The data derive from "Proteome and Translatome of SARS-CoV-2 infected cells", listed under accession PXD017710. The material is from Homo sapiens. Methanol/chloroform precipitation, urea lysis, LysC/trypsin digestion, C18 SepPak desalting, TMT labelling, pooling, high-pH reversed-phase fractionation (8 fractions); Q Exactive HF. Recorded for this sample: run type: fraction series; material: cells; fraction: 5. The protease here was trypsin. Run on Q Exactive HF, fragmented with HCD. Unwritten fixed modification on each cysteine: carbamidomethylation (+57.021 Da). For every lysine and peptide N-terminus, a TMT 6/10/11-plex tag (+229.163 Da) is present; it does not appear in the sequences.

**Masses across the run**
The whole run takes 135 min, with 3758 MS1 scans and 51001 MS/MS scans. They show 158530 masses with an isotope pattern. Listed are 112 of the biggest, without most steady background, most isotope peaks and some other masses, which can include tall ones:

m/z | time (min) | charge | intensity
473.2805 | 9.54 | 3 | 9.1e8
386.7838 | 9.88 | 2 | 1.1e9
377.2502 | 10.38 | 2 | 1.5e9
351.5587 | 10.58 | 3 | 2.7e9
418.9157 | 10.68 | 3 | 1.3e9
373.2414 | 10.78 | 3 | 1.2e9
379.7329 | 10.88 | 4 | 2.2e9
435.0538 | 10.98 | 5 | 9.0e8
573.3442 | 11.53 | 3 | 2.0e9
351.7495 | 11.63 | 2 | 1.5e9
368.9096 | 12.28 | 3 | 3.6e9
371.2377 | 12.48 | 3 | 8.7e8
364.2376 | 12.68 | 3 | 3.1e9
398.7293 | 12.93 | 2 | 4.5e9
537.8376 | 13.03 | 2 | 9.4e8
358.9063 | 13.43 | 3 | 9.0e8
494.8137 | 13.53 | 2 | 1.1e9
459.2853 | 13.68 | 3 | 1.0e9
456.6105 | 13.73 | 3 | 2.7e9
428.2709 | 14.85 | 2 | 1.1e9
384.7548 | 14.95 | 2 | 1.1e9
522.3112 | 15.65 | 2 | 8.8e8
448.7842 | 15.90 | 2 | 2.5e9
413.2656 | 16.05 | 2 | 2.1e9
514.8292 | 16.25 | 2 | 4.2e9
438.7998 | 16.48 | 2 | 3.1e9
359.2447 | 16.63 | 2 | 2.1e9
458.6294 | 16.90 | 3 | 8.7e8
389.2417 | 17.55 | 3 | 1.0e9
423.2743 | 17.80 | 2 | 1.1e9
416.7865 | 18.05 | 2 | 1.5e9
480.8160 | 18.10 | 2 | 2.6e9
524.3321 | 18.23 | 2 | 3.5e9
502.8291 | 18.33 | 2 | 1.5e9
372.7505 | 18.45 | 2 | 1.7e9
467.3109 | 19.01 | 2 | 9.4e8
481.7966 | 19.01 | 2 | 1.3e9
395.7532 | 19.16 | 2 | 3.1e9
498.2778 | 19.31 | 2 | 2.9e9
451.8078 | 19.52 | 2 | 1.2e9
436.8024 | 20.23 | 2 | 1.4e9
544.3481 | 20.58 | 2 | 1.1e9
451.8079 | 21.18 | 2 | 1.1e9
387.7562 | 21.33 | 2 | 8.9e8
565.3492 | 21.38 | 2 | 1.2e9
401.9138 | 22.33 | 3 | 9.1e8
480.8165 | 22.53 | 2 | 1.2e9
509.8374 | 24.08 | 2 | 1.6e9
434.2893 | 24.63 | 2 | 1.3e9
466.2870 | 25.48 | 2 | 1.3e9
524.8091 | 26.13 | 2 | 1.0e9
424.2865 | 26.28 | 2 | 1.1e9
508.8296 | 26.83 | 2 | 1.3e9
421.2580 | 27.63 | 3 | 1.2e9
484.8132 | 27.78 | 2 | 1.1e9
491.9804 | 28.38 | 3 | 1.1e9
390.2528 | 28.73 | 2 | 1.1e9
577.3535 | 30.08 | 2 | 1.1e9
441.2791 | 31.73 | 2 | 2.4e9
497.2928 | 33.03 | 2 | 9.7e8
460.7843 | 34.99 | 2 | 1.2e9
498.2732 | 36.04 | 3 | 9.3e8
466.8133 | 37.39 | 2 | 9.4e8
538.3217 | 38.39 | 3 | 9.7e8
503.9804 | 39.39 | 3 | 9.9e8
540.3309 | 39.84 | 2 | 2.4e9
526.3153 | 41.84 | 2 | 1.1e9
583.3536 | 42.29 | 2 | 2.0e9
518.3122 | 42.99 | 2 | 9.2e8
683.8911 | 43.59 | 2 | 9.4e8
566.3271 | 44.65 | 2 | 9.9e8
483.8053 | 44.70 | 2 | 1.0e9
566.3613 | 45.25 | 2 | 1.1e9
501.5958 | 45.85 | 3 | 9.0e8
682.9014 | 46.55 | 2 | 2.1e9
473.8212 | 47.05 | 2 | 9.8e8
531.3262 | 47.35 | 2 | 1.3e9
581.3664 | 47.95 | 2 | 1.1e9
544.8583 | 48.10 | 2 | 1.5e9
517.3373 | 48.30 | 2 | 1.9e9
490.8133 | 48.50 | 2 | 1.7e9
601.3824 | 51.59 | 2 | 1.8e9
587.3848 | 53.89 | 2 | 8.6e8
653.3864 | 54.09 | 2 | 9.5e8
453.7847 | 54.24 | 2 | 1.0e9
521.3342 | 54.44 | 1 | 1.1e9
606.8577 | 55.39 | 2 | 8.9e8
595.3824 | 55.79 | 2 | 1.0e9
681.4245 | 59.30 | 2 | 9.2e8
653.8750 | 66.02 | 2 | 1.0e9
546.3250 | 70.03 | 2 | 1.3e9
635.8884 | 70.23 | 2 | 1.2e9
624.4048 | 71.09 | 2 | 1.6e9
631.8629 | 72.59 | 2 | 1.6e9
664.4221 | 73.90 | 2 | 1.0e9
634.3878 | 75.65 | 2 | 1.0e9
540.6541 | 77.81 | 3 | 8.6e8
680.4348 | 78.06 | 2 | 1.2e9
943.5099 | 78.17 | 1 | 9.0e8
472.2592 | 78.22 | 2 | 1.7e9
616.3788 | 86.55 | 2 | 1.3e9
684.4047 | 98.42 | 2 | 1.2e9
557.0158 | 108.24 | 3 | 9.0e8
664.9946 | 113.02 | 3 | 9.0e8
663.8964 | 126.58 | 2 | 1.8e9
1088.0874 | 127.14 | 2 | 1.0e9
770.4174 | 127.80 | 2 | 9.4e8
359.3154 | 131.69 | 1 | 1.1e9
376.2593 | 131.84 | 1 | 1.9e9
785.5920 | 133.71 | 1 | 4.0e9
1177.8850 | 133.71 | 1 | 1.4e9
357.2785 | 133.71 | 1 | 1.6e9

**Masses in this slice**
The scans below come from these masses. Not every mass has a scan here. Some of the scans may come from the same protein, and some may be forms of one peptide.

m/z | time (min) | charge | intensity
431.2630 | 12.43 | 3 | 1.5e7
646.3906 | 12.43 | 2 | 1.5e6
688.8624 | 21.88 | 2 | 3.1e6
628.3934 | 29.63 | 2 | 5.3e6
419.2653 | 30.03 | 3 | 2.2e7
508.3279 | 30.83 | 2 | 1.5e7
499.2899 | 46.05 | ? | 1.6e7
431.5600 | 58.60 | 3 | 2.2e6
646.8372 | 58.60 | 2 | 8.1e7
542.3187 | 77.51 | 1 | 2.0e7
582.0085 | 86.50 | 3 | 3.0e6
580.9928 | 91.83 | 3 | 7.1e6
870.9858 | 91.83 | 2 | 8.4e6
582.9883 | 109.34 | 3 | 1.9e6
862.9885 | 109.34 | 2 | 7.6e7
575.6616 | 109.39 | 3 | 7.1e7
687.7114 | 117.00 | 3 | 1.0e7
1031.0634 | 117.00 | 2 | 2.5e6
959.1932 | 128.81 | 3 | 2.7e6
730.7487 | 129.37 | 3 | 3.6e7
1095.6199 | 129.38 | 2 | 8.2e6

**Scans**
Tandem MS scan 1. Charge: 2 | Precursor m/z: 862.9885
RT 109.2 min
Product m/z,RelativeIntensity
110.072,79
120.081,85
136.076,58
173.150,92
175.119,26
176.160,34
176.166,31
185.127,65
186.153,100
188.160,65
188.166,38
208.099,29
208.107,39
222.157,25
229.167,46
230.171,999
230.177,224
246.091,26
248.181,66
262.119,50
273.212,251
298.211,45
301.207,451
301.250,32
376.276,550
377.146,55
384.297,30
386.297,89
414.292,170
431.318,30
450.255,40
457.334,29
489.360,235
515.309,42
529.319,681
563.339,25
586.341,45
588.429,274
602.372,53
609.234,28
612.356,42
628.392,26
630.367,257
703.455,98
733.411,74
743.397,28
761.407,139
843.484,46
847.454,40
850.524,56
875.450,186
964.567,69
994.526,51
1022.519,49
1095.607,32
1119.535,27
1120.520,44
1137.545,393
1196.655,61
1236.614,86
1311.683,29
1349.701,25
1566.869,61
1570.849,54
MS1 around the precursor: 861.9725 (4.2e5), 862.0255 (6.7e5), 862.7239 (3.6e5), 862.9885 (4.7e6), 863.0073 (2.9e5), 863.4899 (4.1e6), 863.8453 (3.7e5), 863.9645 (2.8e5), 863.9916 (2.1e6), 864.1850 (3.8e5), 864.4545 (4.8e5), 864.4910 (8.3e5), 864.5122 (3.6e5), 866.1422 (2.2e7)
First choice: ALDTMNFDVIK [high]
From: Polyadenylate-binding protein 1 (PABPC1, P11940) (or a close relative)
Peak identities:
mz,ion
230.171,whole tag
529.319,b3
376.276,y1
301.207,b1
1137.545,b8
588.429,y3
630.367,b4
273.212,a1
489.360,y2
875.450,b6
414.292,b2
761.407,b5
703.455,y4
386.297,a2
1236.614,b9
120.081,F immonium
733.411,a5
964.567,y6
1196.655,y8
850.524,y5
377.146,int. NFD
602.372,a4
994.526,a7
262.119,int. NF
1022.519,b7
1120.520,b8-NH3
612.356,b4-H2O
847.454,a6
1095.607,y7
1311.683,y9
743.397,b5-H2O
1119.535,b8-H2O
246.091,int. MN
1349.701,b10

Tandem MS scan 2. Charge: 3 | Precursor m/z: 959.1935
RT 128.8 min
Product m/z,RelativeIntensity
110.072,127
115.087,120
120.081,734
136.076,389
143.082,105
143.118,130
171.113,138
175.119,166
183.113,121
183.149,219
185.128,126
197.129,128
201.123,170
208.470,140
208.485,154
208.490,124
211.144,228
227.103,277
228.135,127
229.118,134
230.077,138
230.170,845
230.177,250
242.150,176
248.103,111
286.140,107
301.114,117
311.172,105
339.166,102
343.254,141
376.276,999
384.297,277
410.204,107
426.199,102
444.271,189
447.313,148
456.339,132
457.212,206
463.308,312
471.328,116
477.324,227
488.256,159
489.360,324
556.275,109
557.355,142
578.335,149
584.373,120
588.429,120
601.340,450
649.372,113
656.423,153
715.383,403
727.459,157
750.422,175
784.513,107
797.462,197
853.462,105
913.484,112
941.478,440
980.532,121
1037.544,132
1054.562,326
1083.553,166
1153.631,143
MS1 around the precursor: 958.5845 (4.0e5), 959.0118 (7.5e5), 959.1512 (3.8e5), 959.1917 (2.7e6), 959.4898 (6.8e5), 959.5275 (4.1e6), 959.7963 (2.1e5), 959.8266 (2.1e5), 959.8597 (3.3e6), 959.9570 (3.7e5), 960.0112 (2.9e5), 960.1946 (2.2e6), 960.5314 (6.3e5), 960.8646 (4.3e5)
First choice: EEIPVNDGIELLQMVLNFDTK [medium]
From: Exportin-5 (XPO5, Q9HAV4), if the peptide is right
Peak identities:
mz,ion
376.276,y1
230.170,whole tag
120.081,F immonium
601.340,b3
477.324,y2
797.462,b5
1083.553,b8
488.256,b2
286.140,int. DGI
311.172,int. PVN
853.462,y5
426.199,int. PVND

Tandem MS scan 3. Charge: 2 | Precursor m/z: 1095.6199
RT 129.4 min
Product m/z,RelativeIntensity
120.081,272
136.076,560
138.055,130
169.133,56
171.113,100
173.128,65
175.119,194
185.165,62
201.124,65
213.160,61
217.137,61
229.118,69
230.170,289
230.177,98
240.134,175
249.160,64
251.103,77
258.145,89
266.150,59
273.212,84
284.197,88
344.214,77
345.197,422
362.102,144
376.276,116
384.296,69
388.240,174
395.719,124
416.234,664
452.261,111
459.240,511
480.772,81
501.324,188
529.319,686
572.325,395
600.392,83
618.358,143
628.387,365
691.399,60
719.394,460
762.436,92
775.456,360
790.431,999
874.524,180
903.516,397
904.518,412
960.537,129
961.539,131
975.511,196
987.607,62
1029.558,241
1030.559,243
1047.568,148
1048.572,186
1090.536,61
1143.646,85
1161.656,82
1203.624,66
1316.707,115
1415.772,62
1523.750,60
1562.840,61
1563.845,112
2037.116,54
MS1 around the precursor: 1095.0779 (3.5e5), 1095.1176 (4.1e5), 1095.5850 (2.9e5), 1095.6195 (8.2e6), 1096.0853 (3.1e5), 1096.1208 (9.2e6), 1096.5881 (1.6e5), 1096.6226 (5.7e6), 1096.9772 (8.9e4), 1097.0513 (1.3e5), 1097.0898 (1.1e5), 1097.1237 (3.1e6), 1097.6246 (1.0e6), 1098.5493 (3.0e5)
First choice: DALVFVLIDEVESLTAAR [high]
From: Pachytene checkpoint protein 2 homolog (TRIP13, Q15645)
Peak identities:
mz,ion
529.319,b3
416.234,b2
345.197,b1
628.387,b4
775.456,b5
230.170,whole tag
120.081,F immonium
975.511,y9
175.119,y1
501.324,a3
874.524,b6
388.240,a2
618.358,y6
1316.707,y12
1563.845,y14 M+1
284.197,int. ALV
600.392,a4
1203.624,y11
1415.772,y13
987.607,b7
1090.536,y10
1562.840,y14

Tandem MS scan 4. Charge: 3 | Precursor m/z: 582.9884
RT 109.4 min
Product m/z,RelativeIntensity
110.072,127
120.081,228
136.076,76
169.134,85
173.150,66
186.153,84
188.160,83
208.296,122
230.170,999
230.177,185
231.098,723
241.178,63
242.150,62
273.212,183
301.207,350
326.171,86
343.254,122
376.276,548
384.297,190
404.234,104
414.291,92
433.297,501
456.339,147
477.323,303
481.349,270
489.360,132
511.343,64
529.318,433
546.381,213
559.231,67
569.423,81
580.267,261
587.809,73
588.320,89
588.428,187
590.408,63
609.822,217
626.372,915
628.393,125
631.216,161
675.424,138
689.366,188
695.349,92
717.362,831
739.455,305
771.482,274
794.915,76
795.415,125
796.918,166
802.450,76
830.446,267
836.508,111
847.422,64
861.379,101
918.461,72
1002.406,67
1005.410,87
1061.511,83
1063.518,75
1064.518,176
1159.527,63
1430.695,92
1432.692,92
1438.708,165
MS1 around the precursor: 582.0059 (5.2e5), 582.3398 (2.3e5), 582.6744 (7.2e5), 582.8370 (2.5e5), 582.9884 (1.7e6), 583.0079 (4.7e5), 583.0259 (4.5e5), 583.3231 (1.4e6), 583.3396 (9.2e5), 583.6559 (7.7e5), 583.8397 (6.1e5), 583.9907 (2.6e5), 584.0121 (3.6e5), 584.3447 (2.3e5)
Relative to scan 1, this peptide measures about 21.98 Da heavier. The peaks in common include that scan's b1, b2, b3, y1, y2 and y3. Shifted by that mass: that scan's b8 to 1159.527.
First choice: ALDTMNFDVIK plus a sodium ion in place of a proton (+21.982 Da), site not determined [fairly high]
From: Polyadenylate-binding protein 1 (PABPC1, P11940) (or a close relative)
Peak identities:
mz,ion
230.170,whole tag
376.276,y1
529.318,b3
301.207,b1
120.081,F immonium
609.822,y8++
588.428,y3
273.212,a1
489.360,y2
414.291,b2
1159.527,b8

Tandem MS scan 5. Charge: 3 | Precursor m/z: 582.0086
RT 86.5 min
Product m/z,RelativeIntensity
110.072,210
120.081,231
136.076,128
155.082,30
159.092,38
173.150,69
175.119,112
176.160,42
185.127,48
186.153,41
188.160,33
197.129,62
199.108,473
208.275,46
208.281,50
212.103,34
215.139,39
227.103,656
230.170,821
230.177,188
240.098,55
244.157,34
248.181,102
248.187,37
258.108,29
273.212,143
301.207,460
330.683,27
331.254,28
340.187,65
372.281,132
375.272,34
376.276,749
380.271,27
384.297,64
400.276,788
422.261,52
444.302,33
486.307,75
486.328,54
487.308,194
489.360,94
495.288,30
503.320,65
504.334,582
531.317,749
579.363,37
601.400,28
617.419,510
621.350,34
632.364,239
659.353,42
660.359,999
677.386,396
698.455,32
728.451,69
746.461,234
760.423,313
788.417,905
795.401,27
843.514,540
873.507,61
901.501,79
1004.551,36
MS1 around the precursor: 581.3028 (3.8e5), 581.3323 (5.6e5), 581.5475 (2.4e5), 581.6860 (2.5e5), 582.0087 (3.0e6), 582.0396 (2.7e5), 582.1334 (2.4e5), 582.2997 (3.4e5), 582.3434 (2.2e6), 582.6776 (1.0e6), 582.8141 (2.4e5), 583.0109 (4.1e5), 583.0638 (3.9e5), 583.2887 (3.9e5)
First choice: AVMEQIPEIQK [high]
From: Exportin-5 (XPO5, Q9HAV4)
Peak identities:
mz,ion
660.359,b4
788.417,b5
230.170,whole tag
400.276,b2
376.276,y1
531.317,b3
227.103,int. PE
504.334,y2
843.514,y5
617.419,y3
199.108,int. PE-CO
301.207,b1
760.423,a5
632.364,a4
746.461,y4
487.308,y2-NH3
273.212,a1
372.281,a2
901.501,b6
728.451,y4-H2O
503.320,a3
340.187,int. IPE
873.507,a6
240.098,int. EQ-H2O
486.328,y2-H2O
422.261,y5++
244.157,y2-NH3++
258.108,int. EQ

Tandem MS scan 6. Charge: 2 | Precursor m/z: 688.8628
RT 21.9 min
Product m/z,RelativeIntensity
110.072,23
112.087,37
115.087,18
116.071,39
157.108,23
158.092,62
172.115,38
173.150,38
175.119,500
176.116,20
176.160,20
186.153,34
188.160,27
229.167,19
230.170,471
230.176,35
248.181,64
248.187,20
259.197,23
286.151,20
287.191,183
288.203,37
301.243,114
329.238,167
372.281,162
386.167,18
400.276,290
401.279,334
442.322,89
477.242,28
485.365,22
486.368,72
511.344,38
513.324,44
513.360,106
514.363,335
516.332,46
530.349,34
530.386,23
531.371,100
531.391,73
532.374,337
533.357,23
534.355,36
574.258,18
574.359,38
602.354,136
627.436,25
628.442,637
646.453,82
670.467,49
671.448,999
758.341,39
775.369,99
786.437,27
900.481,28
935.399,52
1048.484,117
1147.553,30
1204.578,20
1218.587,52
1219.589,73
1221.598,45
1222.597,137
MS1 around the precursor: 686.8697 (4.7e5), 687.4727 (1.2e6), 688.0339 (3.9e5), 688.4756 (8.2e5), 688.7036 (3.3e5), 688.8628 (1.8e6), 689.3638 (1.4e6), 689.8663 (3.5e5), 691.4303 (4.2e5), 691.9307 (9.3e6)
First choice: VLCPSNSSQR [high]
From: Aurora kinase A (AURKA, O14965)
Peak identities:
mz,ion
175.119,y1
230.170,whole tag
329.238,b1
602.354,b3
1048.484,y9
301.243,a1
775.369,y7
442.322,b2
158.092,y1-NH3
935.399,y8
758.341,y7-NH3
574.359,a3
112.087,R-NH3 immonium
900.481,b6
477.242,y4
786.437,b5
157.108,y1-H2O
286.151,y2-NH3
574.258,y5-NH3
386.167,int. PSNS

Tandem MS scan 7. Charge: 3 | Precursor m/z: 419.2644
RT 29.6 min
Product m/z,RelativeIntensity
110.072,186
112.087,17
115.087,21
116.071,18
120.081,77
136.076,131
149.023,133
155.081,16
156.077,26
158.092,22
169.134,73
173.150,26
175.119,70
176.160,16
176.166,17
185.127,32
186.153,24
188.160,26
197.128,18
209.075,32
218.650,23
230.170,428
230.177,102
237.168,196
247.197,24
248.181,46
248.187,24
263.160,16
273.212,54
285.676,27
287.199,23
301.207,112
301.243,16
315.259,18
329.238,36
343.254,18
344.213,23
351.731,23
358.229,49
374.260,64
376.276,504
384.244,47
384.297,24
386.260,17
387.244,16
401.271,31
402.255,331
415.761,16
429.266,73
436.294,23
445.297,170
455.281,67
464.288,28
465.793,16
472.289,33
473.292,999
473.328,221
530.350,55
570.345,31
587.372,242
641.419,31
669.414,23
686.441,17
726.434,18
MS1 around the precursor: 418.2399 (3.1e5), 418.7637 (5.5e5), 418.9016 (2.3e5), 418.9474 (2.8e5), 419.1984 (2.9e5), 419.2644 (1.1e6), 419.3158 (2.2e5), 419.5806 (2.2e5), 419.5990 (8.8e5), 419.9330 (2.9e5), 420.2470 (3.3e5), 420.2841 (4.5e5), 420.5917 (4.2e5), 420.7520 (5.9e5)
First choice: ATAPVGGPK [high]
From: Aurora kinase A (AURKA, O14965)
Peak identities:
mz,ion
473.292,b3
376.276,y1
230.170,whole tag
402.255,b2
587.372,y4
473.328,y2
237.168,y2++
445.297,a3
301.207,b1
169.134,int. PV-CO
455.281,b3-H2O
374.260,a2
530.350,y3
273.212,a1
384.244,b2-H2O
641.419,a5
570.345,b4
285.676,y4-NH3++
669.414,b5
726.434,b6
197.128,int. PV
686.441,y5
155.081,int. GP

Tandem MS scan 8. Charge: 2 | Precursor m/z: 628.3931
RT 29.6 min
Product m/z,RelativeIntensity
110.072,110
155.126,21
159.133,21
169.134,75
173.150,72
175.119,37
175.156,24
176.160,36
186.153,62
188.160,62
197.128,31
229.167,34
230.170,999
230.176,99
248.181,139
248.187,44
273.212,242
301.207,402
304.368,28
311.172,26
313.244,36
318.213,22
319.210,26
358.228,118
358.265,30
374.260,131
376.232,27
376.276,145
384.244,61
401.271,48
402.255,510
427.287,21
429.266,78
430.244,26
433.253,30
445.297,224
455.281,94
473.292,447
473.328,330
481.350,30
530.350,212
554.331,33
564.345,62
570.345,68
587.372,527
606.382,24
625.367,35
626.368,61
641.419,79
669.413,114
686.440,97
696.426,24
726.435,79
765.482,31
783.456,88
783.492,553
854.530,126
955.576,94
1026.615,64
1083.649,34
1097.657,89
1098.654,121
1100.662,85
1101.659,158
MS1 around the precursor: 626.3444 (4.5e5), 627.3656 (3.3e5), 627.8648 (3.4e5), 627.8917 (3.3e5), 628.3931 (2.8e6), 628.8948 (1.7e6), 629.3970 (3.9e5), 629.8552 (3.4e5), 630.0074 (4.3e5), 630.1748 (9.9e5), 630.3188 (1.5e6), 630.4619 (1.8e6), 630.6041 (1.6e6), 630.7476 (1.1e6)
The same neutral mass as scan 7, in a different charge state and at about the same time. Recurring here: that scan's b4, b5, b6, y1, y2, y3, y4 and y5.
First choice: ATAPVGGPK [high]
From: Aurora kinase A (AURKA, O14965)
Peak identities:
mz,ion
230.170,whole tag
783.492,y6
587.372,y4
402.255,b2
473.292,b3
301.207,b1
473.328,y2
273.212,a1
445.297,a3
530.350,y3
376.276,y1
374.260,a2
854.530,y7
669.413,b5
686.440,y5
955.576,y8
455.281,b3-H2O
783.456,b7
726.435,b6
641.419,a5
169.134,int. PV-CO
570.345,b4
384.244,b2-H2O
197.128,int. PV
358.265,y1-H2O
311.172,int. PVGG

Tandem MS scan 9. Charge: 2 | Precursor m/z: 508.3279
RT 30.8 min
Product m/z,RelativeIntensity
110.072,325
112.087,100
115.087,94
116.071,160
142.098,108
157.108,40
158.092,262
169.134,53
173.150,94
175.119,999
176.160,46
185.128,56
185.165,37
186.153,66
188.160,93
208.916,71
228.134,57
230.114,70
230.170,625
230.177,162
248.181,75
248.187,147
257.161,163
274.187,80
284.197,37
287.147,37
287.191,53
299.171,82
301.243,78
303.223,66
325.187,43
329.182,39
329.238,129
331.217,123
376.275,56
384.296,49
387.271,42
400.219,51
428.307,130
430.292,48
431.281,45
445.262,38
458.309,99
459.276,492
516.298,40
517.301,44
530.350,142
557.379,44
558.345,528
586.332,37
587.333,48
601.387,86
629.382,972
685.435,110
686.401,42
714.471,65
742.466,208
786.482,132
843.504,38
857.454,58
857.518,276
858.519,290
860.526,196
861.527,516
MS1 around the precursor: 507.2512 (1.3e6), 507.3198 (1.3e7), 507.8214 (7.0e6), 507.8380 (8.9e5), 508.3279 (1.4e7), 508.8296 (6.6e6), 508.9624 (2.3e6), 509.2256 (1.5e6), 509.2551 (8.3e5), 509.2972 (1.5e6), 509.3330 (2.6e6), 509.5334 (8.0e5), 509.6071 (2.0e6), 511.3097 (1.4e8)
First choice: TQVAIVR [high]
From: Exportin-5 (XPO5, Q9HAV4)
Peak identities:
mz,ion
175.119,y1
629.382,b4
230.170,whole tag
558.345,b3
459.276,b2
158.092,y1-NH3
742.466,b5
257.161,y2-NH3
530.350,a3
331.217,b1
685.435,y6
112.087,R-NH3 immonium
458.309,y4
601.387,a4
299.171,int. QVA
274.187,y2
303.223,a1
714.471,a5
228.134,int. QV
185.128,int. AI
431.281,a2
557.379,y5
387.271,y3
157.108,y1-H2O
284.197,int. VAI

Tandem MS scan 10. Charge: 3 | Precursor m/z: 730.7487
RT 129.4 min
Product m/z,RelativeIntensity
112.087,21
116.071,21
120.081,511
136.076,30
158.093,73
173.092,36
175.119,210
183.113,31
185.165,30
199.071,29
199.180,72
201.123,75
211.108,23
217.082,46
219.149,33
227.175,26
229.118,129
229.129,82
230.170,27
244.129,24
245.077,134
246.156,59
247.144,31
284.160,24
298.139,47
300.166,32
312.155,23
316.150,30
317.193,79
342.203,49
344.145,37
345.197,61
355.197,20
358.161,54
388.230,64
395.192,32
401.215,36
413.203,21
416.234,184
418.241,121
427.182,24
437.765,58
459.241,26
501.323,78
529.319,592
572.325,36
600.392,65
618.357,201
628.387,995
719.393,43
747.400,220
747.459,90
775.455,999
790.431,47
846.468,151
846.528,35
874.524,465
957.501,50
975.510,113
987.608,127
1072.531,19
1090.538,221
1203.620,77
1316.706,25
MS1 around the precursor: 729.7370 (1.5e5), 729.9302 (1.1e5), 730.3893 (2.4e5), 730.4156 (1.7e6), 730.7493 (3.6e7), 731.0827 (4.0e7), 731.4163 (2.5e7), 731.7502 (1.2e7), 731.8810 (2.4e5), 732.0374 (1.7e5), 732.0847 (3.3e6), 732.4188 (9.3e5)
Same neutral mass as scan 3, at another charge and at about the same time. Recurring here: that scan's b6, b7, y1, y6, y9, y10, y11 and y12.
First choice: DALVFVLIDEVESLTAAR [high]
From: Pachytene checkpoint protein 2 homolog (TRIP13, Q15645)
Peak identities:
mz,ion
775.455,b5
628.387,b4
529.319,b3
120.081,F immonium
874.524,b6
1090.538,y10
747.400,y7
175.119,y1
618.357,y6
416.234,b2
846.468,y8
245.077,int. DE
229.118,int. ID
987.608,b7
418.241,y4
975.510,y9
747.459,a5
229.129,y2-NH3
317.193,y3
501.323,a3
1203.620,y11
201.123,int. SL
158.093,y1-NH3
199.180,int. LI-CO
600.392,a4
345.197,b1
246.156,y2
358.161,int. IDE
957.501,y9-H2O
342.203,int. LID
298.139,int. VES-H2O
217.082,int. ES
344.145,int. DEV
173.092,int. TA
401.215,y4-NH3
846.528,a6
219.149,int. VF-CO
300.166,y3-NH3
247.144,int. VF
183.113,int. SL-H2O
316.150,int. VES
199.071,int. ES-H2O
230.170,whole tag
227.175,int. LI
1316.706,y12
244.129,int. TAA
112.087,R-NH3 immonium
1072.531,y10-H2O

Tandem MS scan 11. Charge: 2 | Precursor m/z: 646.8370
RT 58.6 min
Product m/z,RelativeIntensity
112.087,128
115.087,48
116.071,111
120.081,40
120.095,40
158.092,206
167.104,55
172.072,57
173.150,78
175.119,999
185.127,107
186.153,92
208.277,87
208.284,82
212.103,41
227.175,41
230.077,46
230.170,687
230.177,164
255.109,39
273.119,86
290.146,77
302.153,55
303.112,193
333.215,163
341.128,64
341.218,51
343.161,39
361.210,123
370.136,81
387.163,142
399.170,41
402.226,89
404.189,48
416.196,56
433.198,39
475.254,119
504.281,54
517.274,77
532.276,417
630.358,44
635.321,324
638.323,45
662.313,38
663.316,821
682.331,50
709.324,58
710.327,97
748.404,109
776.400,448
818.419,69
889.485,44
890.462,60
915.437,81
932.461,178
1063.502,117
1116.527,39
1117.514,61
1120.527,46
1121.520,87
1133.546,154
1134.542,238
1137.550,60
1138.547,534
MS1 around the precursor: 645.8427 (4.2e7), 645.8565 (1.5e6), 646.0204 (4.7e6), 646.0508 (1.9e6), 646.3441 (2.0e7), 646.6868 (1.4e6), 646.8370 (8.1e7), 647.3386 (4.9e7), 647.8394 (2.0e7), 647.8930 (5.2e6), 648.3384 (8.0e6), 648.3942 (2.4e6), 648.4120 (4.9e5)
First choice: MNGMLLNDR [high]
From: Polyadenylate-binding protein 1 (PABPC1, P11940) (or a close relative)
Peak identities:
mz,ion
175.119,y1
663.316,b4
230.170,whole tag
776.400,b5
532.276,b3
635.321,a4
158.092,y1-NH3
303.112,int. NGM
932.461,y8
333.215,a1
387.163,y3-NH3
112.087,R-NH3 immonium
361.210,b1
475.254,b2
748.404,a5
273.119,y2-NH3
915.437,y8-NH3
517.274,y4
290.146,y2
818.419,y7
172.072,int. NG
416.196,int. NGML
302.153,int. GML
504.281,a3
341.218,int. LLN
404.189,y3
230.077,int. ND
638.323,precursor-NH3++
630.358,y5
889.485,b6
227.175,int. LL
343.161,int. LND

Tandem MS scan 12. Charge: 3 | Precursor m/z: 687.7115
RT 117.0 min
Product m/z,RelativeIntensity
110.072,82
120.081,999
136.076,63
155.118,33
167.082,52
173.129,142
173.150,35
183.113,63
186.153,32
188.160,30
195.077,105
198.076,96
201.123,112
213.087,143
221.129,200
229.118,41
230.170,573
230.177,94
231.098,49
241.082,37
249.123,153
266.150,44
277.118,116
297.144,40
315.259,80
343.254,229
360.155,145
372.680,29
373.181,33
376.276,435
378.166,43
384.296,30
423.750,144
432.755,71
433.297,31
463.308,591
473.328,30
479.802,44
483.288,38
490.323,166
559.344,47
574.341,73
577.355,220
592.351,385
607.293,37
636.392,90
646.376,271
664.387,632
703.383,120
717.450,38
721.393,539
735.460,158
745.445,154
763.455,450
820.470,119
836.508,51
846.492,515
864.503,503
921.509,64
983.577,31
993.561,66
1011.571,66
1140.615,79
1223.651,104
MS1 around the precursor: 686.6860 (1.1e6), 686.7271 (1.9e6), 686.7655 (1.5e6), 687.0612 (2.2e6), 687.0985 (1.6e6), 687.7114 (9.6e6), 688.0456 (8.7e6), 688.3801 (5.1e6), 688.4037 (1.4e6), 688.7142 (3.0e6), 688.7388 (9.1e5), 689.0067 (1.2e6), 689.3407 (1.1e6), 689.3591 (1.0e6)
First choice: LFSSVTFETVEESK [high]
From: Exportin-5 (XPO5, Q9HAV4)
Peak identities:
mz,ion
120.081,F immonium
664.387,b4
463.308,y2
230.170,whole tag
721.393,y4
846.492,b6-H2O
864.503,b6
763.455,b5
376.276,y1
592.351,y3
646.376,b4-H2O
343.254,b1
577.355,b3
221.129,int. TF-CO
490.323,b2
735.460,a5
745.445,b5-H2O
249.123,int. TF
360.155,int. TFE-H2O
213.087,int. ET-H2O
173.129,int. VT-CO
703.383,y4-H2O
277.118,int. FE
201.123,int. VT
1223.651,b9-H2O
636.392,a4
315.259,a1
1140.615,b8
574.341,y3-H2O
993.561,b7-H2O
1011.571,b7
921.509,y6
183.113,int. VT-H2O
836.508,a6
231.098,int. ET
559.344,b3-H2O
378.166,int. TFE
229.118,int. VE
983.577,a7

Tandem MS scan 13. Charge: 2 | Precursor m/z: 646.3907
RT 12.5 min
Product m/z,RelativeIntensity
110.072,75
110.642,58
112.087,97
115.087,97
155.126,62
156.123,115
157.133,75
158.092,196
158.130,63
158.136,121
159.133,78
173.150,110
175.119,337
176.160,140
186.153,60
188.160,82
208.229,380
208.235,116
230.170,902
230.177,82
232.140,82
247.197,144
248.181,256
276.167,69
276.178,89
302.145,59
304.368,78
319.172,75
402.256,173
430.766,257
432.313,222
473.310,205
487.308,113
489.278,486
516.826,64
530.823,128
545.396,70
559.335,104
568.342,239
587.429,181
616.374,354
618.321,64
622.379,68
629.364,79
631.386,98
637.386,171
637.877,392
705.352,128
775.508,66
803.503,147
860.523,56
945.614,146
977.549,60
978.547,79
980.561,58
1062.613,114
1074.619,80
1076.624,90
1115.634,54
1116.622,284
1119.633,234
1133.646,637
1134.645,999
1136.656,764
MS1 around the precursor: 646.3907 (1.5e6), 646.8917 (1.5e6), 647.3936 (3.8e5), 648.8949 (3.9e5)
First choice: KSEGLSGR [high]
From: Pachytene checkpoint protein 2 homolog (TRIP13, Q15645)
Peak identities:
mz,ion
230.170,whole tag
489.278,y5
637.877,precursor-NH3++
175.119,y1
430.766,b4++
158.092,y1-NH3
587.429,b1
637.386,precursor-H2O++
803.503,b3
530.823,b6++
705.352,y7
487.308,b5++
559.335,b7++
112.087,R-NH3 immonium
232.140,y2
319.172,y3
775.508,a3
618.321,y6
302.145,y3-NH3
860.523,b4

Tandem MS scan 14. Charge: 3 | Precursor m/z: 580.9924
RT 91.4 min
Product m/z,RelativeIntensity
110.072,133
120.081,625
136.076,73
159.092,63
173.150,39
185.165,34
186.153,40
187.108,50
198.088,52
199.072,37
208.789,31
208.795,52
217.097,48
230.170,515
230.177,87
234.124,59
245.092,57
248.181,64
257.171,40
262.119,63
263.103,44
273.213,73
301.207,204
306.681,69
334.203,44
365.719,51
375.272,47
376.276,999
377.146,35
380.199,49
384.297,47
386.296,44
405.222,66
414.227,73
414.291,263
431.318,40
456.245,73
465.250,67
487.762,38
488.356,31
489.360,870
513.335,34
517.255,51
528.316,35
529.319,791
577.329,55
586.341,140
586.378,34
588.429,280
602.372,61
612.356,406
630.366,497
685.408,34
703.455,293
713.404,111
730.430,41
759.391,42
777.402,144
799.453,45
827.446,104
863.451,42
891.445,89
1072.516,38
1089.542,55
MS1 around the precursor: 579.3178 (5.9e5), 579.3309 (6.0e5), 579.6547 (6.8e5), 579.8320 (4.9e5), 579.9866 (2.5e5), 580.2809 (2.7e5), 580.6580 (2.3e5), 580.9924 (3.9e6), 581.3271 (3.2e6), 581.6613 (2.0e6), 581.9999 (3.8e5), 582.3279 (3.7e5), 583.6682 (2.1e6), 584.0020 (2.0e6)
Against scan 1, this peptide measures about 15.99 Da heavier. The peaks in common include scan 1's b1, b2, b3, b4, y1, y2, y3 and y4. Moved by the same mass: scan 1's b5 to 777.402, b6 to 891.445.
First choice: ALDTM(+15.99)NFDVIK [high]
From: Polyadenylate-binding protein 1 (PABPC1, P11940) (or a close relative)
Peak identities:
mz,ion
376.276,y1
489.360,y2
529.319,b3
120.081,F immonium
230.170,whole tag
630.366,b4
612.356,b4-H2O
703.455,y4
588.429,y3
414.291,b2
301.207,b1
777.402,b5
713.404,b5-CH4SO
827.446,b6-CH4SO
891.445,b6
273.213,a1
262.119,int. NF
602.372,a4
234.124,int. NF-CO
1089.542,b8-CH4SO
386.296,a2
263.103,int. FD
759.391,b5-H2O
863.451,a6
377.146,int. NFD

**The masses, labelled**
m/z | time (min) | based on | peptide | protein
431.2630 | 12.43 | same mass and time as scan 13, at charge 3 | KSEGLSGR | TRIP13
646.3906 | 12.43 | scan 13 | KSEGLSGR | TRIP13
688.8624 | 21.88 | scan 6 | VLCPSNSSQR | AURKA
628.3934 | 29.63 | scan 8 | ATAPVGGPK | AURKA
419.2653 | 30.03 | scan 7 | ATAPVGGPK | AURKA
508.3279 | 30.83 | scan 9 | TQVAIVR | XPO5
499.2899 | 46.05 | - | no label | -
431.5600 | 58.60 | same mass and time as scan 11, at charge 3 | MNGMLLNDR | PABPC1 (or a close relative)
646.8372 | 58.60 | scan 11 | MNGMLLNDR | PABPC1 (or a close relative)
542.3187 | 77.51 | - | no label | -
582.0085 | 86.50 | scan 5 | AVMEQIPEIQK | XPO5
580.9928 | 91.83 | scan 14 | ALDTM(+15.99)NFDVIK | PABPC1 (or a close relative)
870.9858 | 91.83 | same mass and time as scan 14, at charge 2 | ALDTM(+15.99)NFDVIK | PABPC1 (or a close relative)
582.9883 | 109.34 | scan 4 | ALDTMNFDVIK, carrying a sodium ion in place of a proton (+21.982 Da) at an undetermined site | PABPC1 (or a close relative)
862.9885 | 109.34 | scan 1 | ALDTMNFDVIK | PABPC1 (or a close relative)
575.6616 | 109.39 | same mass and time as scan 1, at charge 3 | ALDTMNFDVIK | PABPC1 (or a close relative)
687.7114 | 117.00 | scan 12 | LFSSVTFETVEESK | XPO5
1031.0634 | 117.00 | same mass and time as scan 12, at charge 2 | LFSSVTFETVEESK | XPO5
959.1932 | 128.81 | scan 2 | EEIPVNDGIELLQMVLNFDTK (uncertain) | XPO5, if the peptide is right
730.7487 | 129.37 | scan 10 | DALVFVLIDEVESLTAAR | TRIP13
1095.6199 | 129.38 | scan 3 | DALVFVLIDEVESLTAAR | TRIP13

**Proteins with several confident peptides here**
- Scans 1, 4, 11 and 14: 2 peptides of Polyadenylate-binding protein 1 (PABPC1, P11940). These scans cover residues 68-78 and 158-166 of its 636 residues. Each could also come from a close relative.
- Scans 3, 10 and 13: 2 peptides of Pachytene checkpoint protein 2 homolog (TRIP13, Q15645). These scans cover residues 244-261 and 379-386 of its 432 residues.
- Scans 5, 9 and 12: 3 peptides of Exportin-5 (XPO5, Q9HAV4). These scans cover residues 58-64, 577-590 and 1113-1123 of its 1204 residues. Scan 2 may belong here too.
- Scans 6, 7 and 8: 2 peptides of Aurora kinase A (AURKA, O14965). These scans cover residues 15-23 and 47-56 of its 403 residues.